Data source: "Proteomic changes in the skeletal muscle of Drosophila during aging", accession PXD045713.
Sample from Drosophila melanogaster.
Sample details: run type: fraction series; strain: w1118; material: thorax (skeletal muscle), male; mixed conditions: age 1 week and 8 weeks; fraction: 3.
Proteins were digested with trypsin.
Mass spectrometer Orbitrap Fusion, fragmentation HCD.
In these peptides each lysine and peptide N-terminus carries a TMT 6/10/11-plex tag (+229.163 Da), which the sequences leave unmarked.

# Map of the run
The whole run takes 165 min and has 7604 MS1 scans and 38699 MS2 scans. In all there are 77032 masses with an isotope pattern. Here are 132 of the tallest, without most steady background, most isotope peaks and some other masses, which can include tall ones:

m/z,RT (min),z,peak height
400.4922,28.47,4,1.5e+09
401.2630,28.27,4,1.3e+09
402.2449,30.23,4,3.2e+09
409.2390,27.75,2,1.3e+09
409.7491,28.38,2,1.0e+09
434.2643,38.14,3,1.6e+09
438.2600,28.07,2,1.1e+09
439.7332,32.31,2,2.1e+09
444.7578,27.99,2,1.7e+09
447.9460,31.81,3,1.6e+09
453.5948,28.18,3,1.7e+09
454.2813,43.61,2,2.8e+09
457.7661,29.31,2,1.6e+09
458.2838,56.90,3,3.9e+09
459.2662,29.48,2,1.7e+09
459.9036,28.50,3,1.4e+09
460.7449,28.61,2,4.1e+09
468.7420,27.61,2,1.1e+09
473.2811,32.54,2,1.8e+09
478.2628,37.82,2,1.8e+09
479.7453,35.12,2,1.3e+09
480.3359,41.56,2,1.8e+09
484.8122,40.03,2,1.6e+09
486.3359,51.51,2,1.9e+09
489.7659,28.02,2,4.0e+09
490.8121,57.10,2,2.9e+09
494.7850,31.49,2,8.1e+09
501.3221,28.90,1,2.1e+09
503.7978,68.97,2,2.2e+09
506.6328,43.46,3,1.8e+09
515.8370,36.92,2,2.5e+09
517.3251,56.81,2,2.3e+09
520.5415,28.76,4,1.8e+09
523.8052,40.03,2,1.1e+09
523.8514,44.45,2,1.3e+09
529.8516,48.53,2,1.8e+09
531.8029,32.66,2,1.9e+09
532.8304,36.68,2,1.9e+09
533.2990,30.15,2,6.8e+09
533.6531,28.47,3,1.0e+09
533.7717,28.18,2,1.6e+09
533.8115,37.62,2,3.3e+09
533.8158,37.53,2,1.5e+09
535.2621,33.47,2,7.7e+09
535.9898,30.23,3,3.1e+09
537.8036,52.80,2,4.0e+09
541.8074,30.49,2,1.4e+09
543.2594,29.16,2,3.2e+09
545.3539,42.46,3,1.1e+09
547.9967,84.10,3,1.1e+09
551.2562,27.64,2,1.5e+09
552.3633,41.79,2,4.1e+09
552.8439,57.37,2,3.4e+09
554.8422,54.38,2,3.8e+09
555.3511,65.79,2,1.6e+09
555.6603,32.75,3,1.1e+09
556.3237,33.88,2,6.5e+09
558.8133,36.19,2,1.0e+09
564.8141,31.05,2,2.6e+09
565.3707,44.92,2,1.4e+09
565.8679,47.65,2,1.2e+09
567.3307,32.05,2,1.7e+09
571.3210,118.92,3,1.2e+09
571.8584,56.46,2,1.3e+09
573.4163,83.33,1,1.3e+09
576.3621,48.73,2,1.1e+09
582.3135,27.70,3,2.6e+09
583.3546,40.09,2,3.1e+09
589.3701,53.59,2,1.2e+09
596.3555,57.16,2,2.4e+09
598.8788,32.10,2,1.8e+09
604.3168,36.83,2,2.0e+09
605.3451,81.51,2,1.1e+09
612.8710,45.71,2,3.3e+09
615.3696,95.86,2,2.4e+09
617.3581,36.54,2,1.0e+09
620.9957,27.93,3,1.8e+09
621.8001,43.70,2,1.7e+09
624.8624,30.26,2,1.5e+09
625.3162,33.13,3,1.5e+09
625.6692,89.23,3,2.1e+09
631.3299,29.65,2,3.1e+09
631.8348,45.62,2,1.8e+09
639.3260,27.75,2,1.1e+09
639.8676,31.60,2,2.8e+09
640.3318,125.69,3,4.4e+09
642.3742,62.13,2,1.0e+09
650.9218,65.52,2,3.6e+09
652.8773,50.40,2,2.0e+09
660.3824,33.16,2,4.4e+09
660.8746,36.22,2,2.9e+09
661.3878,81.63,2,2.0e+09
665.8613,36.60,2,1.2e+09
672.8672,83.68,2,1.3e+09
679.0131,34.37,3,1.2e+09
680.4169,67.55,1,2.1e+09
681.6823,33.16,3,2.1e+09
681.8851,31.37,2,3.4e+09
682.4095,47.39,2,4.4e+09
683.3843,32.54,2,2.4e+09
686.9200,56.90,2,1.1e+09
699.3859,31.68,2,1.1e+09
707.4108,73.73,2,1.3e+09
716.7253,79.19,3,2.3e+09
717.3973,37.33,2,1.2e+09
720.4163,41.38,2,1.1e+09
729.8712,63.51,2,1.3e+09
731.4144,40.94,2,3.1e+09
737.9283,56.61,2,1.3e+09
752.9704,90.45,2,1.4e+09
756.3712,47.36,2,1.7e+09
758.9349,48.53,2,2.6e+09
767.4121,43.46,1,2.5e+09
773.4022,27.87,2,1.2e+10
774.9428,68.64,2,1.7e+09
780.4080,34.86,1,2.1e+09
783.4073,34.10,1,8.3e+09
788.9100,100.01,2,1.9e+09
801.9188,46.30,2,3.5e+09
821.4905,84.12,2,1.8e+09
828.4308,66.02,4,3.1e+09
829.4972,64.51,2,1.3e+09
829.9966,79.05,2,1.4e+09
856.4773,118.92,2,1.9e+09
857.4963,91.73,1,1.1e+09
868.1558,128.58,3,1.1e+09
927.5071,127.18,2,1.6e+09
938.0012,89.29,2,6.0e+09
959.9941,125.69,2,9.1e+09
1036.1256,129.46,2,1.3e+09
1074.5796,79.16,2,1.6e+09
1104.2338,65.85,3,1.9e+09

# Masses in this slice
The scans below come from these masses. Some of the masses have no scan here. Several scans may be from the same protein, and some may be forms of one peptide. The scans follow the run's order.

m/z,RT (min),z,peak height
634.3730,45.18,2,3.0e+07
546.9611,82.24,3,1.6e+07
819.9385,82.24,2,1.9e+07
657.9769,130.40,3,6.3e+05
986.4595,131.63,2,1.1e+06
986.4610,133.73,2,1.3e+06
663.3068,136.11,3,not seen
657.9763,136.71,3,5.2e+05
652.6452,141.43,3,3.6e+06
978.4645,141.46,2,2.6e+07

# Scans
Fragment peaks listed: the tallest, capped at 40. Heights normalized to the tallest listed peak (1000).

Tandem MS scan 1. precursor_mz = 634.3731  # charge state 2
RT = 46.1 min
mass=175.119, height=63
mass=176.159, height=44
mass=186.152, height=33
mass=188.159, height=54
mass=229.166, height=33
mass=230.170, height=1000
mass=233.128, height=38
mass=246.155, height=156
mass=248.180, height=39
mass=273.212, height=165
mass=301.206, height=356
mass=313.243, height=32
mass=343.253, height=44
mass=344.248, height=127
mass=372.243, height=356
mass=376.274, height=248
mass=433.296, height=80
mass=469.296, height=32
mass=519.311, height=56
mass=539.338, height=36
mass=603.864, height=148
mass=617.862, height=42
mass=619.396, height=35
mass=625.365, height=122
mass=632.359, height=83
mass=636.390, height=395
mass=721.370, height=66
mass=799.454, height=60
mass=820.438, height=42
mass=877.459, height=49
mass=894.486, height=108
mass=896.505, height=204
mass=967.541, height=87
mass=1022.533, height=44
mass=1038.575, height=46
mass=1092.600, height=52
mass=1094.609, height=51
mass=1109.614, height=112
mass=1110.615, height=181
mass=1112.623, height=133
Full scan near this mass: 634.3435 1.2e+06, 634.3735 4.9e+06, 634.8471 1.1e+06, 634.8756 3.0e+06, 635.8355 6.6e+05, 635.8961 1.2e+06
Leading candidate: AAPYPYK, probability 0.99
Marked peaks:
230.170 → whole tag
273.212 → a1
301.206 → b1
344.248 → a2
372.243 → b2
376.274 → y1
469.296 → b3
539.338 → y2
625.365 → precursor-H2O 2+
632.359 → b4
636.390 → y3
799.454 → y4
896.505 → y5
967.541 → y6

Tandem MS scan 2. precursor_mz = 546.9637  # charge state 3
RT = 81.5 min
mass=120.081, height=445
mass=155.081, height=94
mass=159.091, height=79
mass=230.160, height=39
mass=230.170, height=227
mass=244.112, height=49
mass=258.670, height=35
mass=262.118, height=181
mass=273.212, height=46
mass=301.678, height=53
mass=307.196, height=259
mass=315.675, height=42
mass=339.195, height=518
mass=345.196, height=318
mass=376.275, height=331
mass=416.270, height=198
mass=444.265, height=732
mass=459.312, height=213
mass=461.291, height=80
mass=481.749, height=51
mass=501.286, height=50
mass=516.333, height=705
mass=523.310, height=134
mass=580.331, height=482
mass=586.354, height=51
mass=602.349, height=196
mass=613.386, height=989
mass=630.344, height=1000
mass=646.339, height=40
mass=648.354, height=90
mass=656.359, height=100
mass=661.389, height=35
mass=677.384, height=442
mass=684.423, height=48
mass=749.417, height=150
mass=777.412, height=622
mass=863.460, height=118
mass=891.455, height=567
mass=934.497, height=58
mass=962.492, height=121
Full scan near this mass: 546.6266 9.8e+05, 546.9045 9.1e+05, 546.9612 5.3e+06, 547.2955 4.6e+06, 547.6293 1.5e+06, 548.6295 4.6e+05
Leading candidate: DVWFNAPGM(ox)K, probability 0.99
Marked peaks:
120.081 → imm F
155.081 → internal PG
159.091 → imm W
230.170 → whole tag
262.118 → internal FN
307.196 → y4-CH4SO 2+
339.195 → y4 2+
345.196 → b1
376.275 → y1
416.270 → a2
444.265 → b2
459.312 → y2-CH4SO
516.333 → y3-CH4SO
523.310 → y2
580.331 → y3
602.349 → a3
613.386 → y4-CH4SO
630.344 → b3
677.384 → y4
684.423 → y5-CH4SO
749.417 → a4
777.412 → b4
863.460 → a5
891.455 → b5
934.497 → a6
962.492 → b6

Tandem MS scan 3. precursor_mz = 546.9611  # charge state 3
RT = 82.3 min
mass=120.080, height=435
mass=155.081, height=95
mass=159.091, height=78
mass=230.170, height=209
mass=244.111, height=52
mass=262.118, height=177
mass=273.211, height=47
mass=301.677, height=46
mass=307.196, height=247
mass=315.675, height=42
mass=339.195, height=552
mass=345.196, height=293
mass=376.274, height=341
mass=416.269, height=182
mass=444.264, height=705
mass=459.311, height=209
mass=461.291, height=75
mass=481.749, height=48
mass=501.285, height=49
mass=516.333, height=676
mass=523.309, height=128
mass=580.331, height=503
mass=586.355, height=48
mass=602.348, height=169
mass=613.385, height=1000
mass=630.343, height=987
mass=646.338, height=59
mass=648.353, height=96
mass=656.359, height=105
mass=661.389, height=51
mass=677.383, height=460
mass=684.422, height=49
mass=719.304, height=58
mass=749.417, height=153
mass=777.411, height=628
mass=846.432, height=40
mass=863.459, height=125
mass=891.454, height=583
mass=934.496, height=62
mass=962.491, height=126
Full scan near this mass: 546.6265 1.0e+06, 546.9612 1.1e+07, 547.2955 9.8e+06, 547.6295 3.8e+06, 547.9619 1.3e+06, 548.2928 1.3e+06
Same precursor as scan 2. The peaks in common include scan 2's b4, b5, b6, y1, y2, y3, y4 and y4 2+.
Leading candidate: DVWFNAPGM(ox)K, probability 0.99
Marked peaks:
120.080 → imm F
155.081 → internal PG
159.091 → imm W
230.170 → whole tag
262.118 → internal FN
307.196 → y4-CH4SO 2+
339.195 → y4 2+
345.196 → b1
376.274 → y1
416.269 → a2
444.264 → b2
459.311 → y2-CH4SO
516.333 → y3-CH4SO
523.309 → y2
580.331 → y3
602.348 → a3
613.385 → y4-CH4SO
630.343 → b3
677.383 → y4
684.422 → y5-CH4SO
749.417 → a4
777.411 → b4
863.459 → a5
891.454 → b5
934.496 → a6
962.491 → b6

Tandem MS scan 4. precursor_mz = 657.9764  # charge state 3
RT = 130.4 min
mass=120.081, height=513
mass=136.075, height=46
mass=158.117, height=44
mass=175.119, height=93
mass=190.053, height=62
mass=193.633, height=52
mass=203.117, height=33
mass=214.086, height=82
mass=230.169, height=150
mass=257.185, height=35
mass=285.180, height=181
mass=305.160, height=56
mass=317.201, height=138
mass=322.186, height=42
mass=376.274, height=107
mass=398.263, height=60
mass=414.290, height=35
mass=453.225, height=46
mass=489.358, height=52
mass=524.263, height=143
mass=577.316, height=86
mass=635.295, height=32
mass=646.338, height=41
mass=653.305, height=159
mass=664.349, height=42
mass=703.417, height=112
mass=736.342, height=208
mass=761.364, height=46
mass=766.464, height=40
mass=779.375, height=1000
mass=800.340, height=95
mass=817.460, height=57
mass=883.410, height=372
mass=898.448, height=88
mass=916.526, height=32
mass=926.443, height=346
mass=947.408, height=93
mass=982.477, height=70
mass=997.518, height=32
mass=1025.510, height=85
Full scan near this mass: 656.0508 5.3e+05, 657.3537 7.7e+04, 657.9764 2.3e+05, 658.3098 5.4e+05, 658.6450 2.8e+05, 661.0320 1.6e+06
Leading candidate: SPYSDFVFM(ox)EAMFR, probability 0.99
Marked peaks:
120.081 → imm F
136.075 → imm Y
175.119 → y1
230.169 → whole tag
305.160 → y2-NH3
317.201 → b1
322.186 → y2
453.225 → y3
524.263 → y4
577.316 → b3
635.295 → y5-H2O
646.338 → b4-H2O
653.305 → y5
664.349 → b4
736.342 → y6-CH4SO
761.364 → b5-H2O
779.375 → b5
800.340 → y6
883.410 → y7-CH4SO
898.448 → a6
926.443 → b6
947.408 → y7
982.477 → y8-CH4SO
997.518 → a7
1025.510 → b7

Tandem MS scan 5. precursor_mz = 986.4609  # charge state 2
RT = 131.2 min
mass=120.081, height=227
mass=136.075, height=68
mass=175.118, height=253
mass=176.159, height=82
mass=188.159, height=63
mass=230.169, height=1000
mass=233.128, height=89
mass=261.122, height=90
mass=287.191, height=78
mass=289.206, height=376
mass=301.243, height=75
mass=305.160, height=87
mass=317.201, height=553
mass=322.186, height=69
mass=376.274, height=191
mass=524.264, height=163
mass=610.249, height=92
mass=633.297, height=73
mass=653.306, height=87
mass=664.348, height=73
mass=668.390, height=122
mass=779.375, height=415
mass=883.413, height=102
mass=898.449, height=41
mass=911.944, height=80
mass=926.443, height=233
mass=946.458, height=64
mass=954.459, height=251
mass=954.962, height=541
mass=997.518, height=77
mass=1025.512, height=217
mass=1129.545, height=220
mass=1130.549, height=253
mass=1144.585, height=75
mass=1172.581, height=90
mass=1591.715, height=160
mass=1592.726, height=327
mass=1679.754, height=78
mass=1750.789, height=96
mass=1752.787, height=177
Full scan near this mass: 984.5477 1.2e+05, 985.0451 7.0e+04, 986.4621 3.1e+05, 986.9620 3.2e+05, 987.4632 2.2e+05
Same neutral mass as scan 4, in a different charge state. Recurring here: that scan's b4, b5, b6, b7, y1, y2, y4 and y5.
Leading candidate: SPYSDFVFM(ox)EAMFR, probability 0.99
Marked peaks:
120.081 → imm F
136.075 → imm Y
175.118 → y1
230.169 → whole tag
289.206 → a1
305.160 → y2-NH3
317.201 → b1
322.186 → y2
524.264 → y4
610.249 → internal PYSDF
653.306 → y5
664.348 → b4
779.375 → b5
883.413 → y7-CH4SO
898.449 → a6
926.443 → b6
954.459 → precursor-CH4SO 2+
954.962 → precursor-CH4SO 2+ iso1
997.518 → a7
1025.512 → b7
1129.545 → y9-CH4SO
1130.549 → y9-CH4SO iso1
1144.585 → a8
1172.581 → b8
1591.715 → y13-CH4SO

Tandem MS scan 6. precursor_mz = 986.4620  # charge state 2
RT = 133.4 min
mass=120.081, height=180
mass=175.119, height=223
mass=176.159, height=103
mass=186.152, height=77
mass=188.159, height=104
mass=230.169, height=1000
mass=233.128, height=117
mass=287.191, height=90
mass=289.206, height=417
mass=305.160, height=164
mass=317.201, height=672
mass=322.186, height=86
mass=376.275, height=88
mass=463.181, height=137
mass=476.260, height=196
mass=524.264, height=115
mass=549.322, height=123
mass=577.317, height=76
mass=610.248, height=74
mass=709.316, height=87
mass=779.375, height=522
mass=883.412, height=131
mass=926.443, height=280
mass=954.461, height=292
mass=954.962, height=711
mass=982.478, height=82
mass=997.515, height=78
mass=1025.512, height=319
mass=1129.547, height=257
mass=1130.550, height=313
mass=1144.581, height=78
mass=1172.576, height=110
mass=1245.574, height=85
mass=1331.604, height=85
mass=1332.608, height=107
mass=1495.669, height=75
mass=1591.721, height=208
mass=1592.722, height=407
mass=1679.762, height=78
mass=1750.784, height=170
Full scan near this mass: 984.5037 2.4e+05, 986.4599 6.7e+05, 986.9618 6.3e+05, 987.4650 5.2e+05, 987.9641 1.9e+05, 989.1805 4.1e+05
Same neutral mass as scan 4, in a different charge state, but 3 min later. The peaks in common include scan 4's b1, b3, b5, b6, b7, y1, y2 and y4.
Leading candidate: SPYSDFVFM(ox)EAMFR, probability 0.95
Marked peaks:
120.081 → imm F
175.119 → y1
230.169 → whole tag
289.206 → a1
305.160 → y2-NH3
317.201 → b1
322.186 → y2
463.181 → internal PYSD
524.264 → y4
549.322 → a3
577.317 → b3
610.248 → internal PYSDF
709.316 → internal PYSDFV
779.375 → b5
883.412 → y7-CH4SO
926.443 → b6
954.461 → precursor-CH4SO 2+
982.478 → y8-CH4SO
997.515 → a7
1025.512 → b7
1129.547 → y9-CH4SO
1130.550 → y9-CH4SO iso1
1144.581 → a8
1172.576 → b8
1331.604 → y11-CH4SO
1332.608 → y11-CH4SO iso1
1591.721 → y13-CH4SO

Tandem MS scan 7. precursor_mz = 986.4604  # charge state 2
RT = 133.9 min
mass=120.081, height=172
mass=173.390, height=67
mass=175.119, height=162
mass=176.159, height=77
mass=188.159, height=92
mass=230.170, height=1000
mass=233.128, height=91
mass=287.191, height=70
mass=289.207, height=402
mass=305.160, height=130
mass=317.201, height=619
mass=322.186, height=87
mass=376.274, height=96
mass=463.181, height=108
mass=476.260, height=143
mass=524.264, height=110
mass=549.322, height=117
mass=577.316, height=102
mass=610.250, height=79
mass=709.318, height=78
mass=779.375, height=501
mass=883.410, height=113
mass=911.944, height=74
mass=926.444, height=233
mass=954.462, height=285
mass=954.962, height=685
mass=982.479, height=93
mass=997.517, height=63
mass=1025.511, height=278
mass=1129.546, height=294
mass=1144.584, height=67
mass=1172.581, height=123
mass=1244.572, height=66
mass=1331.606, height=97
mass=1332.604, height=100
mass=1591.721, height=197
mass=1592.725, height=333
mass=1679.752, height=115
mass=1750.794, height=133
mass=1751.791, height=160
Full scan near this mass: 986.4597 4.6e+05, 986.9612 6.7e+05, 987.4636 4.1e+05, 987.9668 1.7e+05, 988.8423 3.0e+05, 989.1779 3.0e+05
The same precursor as scan 5, but 3 min later. Recurring here: scan 5's b1, b5, b6, b7, b8, y1, y2 and y4.
Leading candidate: SPYSDFVFM(ox)EAMFR, probability 0.95
Marked peaks:
120.081 → imm F
175.119 → y1
230.170 → whole tag
289.207 → a1
305.160 → y2-NH3
317.201 → b1
322.186 → y2
463.181 → internal PYSD
524.264 → y4
549.322 → a3
577.316 → b3
610.250 → internal PYSDF
709.318 → internal PYSDFV
779.375 → b5
883.410 → y7-CH4SO
926.444 → b6
954.462 → precursor-CH4SO 2+
982.479 → y8-CH4SO
997.517 → a7
1025.511 → b7
1129.546 → y9-CH4SO
1144.584 → a8
1172.581 → b8
1244.572 → y10-CH4SO
1331.606 → y11-CH4SO
1332.604 → y11-CH4SO iso1
1591.721 → y13-CH4SO
1592.725 → y13-CH4SO iso1

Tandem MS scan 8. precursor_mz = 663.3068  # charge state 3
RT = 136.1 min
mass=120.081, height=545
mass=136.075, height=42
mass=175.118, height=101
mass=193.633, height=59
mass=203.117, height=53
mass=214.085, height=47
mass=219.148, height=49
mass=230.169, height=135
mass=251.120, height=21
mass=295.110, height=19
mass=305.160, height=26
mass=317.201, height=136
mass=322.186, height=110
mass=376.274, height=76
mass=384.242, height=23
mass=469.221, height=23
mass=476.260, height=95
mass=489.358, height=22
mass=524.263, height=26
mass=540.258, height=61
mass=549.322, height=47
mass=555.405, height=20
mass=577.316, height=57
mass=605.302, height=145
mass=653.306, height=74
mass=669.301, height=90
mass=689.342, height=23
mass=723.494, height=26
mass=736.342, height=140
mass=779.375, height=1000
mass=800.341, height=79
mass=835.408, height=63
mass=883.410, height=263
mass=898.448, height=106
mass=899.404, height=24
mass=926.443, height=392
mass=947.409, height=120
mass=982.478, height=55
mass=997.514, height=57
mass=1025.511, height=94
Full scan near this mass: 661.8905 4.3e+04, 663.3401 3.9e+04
Compared with scan 6, the neutral mass is about 15.99 Da heavier. The peaks in common include that scan's b1, b3, b5, b6, b7, y1 and y2. Moved by the same mass: that scan's y4 to 540.258.
Leading candidate: SPYSDFVFM(ox)EAM(ox)FR, probability 0.99
Marked peaks:
120.081 → imm F
136.075 → imm Y
175.118 → y1
230.169 → whole tag
295.110 → internal FM(ox)
305.160 → y2-NH3
317.201 → b1
322.186 → y2
469.221 → y3
476.260 → y4-CH4SO
540.258 → y4
549.322 → a3
577.316 → b3
605.302 → y5-CH4SO
669.301 → y5
779.375 → b5
898.448 → a6
899.404 → y7-CH4SO
926.443 → b6
997.514 → a7
1025.511 → b7

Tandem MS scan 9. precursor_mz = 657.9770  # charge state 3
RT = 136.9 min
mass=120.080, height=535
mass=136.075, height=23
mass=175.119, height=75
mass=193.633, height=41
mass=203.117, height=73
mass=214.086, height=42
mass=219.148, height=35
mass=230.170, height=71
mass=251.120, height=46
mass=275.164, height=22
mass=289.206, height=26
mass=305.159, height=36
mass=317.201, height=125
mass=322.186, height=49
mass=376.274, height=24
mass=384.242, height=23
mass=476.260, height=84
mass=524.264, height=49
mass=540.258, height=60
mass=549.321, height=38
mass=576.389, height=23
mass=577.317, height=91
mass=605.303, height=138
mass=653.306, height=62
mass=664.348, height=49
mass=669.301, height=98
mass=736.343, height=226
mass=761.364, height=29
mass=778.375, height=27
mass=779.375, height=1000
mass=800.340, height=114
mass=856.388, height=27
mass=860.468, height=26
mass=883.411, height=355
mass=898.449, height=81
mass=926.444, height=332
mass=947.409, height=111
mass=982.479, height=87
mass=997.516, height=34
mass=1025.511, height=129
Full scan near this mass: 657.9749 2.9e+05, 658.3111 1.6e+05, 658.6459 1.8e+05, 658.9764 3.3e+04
Leading candidate: SPYSDFVFM(ox)EAMFR, probability 0.50; else SPYSDFVFMEAM(ox)FR, probability 0.50
The site of the modification is ambiguous.
Marked peaks, assuming the first:
120.080 → imm F
136.075 → imm Y
175.119 → y1
230.170 → whole tag
289.206 → a1
305.159 → y2-NH3
317.201 → b1
322.186 → y2
524.264 → y4
549.321 → a3
577.317 → b3
653.306 → y5
664.348 → b4
736.343 → y6-CH4SO
761.364 → b5-H2O
779.375 → b5
800.340 → y6
883.411 → y7-CH4SO
898.449 → a6
926.444 → b6
947.409 → y7
982.479 → y8-CH4SO
997.516 → a7
1025.511 → b7

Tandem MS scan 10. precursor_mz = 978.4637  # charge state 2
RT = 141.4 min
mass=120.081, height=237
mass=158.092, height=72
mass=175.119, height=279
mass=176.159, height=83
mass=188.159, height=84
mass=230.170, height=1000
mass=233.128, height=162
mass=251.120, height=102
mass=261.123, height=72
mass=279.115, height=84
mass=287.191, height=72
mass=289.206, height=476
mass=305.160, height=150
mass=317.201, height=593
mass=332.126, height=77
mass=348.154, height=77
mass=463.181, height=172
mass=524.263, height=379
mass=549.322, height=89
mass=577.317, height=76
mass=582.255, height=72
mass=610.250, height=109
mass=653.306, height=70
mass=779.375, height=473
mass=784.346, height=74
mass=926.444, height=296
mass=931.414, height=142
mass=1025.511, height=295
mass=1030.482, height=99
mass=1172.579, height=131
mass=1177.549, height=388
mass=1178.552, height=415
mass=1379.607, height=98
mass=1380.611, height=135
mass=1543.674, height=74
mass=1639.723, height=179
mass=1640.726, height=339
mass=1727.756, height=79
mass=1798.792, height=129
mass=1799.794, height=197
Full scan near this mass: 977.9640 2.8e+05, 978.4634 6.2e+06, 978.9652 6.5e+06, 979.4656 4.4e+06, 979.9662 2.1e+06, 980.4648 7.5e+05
Against scan 7, the neutral mass is about 15.99 Da lighter. Recurring here: scan 7's b1, b3, b5, b6, b7, b8, y1 and y4.
Leading candidate: SPYSDFVFMEAMFR, probability 0.99
Marked peaks:
120.081 → imm F
158.092 → y1-NH3
175.119 → y1
230.170 → whole tag
233.128 → internal PY-CO
251.120 → internal FM-CO
261.123 → internal PY
279.115 → internal FM
289.206 → a1
305.160 → y2-NH3
317.201 → b1
332.126 → internal MEA
348.154 → internal PYS
463.181 → internal PYSD
524.263 → y4
549.322 → a3
577.317 → b3
610.250 → internal PYSDF
653.306 → y5
779.375 → b5
784.346 → y6
926.444 → b6
931.414 → y7
1025.511 → b7
1030.482 → y8
1172.579 → b8
1177.549 → y9
1178.552 → y9 iso1
1379.607 → y11
1380.611 → y11 iso1
1639.723 → y13
1640.726 → y13 iso1

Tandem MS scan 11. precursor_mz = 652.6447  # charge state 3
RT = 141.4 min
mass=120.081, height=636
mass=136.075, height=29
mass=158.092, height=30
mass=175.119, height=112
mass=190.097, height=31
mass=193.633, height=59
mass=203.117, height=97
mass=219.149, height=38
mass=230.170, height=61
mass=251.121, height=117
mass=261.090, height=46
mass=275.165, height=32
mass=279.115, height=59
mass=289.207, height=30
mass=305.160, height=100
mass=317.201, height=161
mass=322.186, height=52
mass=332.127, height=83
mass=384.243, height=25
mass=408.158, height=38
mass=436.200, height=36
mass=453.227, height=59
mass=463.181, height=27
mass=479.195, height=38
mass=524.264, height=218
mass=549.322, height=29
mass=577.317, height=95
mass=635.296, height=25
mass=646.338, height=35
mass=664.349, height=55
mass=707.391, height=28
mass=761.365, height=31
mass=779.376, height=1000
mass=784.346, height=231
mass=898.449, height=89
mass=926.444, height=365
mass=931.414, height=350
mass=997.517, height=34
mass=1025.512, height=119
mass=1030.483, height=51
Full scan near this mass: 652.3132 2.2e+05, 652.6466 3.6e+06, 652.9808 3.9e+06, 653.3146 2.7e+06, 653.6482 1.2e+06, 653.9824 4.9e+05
The same neutral mass as scan 10, at another charge and at about the same time. Shared peaks include scan 10's b5, b6, b7, y1, y4, y6, y7 and y8.
Leading candidate: SPYSDFVFMEAMFR, probability 0.99
Marked peaks:
120.081 → imm F
136.075 → imm Y
158.092 → y1-NH3
175.119 → y1
230.170 → whole tag
251.121 → internal FM-CO
261.090 → internal ME
279.115 → internal FM
289.207 → a1
305.160 → y2-NH3
317.201 → b1
322.186 → y2
332.127 → internal MEA
408.158 → internal FME
436.200 → y3-NH3
453.227 → y3
463.181 → internal PYSD
479.195 → internal FMEA
524.264 → y4
549.322 → a3
577.317 → b3
635.296 → y5-H2O
646.338 → b4-H2O
664.349 → b4
761.365 → b5-H2O
779.376 → b5
784.346 → y6
898.449 → a6
926.444 → b6
931.414 → y7
997.517 → a7
1025.512 → b7
1030.483 → y8

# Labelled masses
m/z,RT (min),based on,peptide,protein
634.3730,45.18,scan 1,AAPYPYK,ND-42
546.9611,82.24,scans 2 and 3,DVWFNAPGM(ox)K,ND-42
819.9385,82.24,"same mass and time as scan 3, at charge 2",DVWFNAPGM(ox)K,ND-42
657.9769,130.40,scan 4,SPYSDFVFM(ox)EAMFR,ND-42
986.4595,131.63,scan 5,SPYSDFVFM(ox)EAMFR,ND-42
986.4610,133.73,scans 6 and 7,SPYSDFVFM(ox)EAMFR,ND-42
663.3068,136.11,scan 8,SPYSDFVFM(ox)EAM(ox)FR,ND-42
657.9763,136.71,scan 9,SPYSDFVFM(ox)EAMFR (site uncertain),ND-42
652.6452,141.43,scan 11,SPYSDFVFMEAMFR,ND-42
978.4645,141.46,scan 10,SPYSDFVFMEAMFR,ND-42

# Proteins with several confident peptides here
- Scans 1, 2, 3, 4, 5, 6, 7, 8, 9, 10 and 11: 3 peptides of NADH dehydrogenase [ubiquinone] 1 alpha subcomplex subunit 10, mitochondrial (ND-42, P91929). These scans cover residues 54-60, 190-203 and 372-381 of its 407 residues.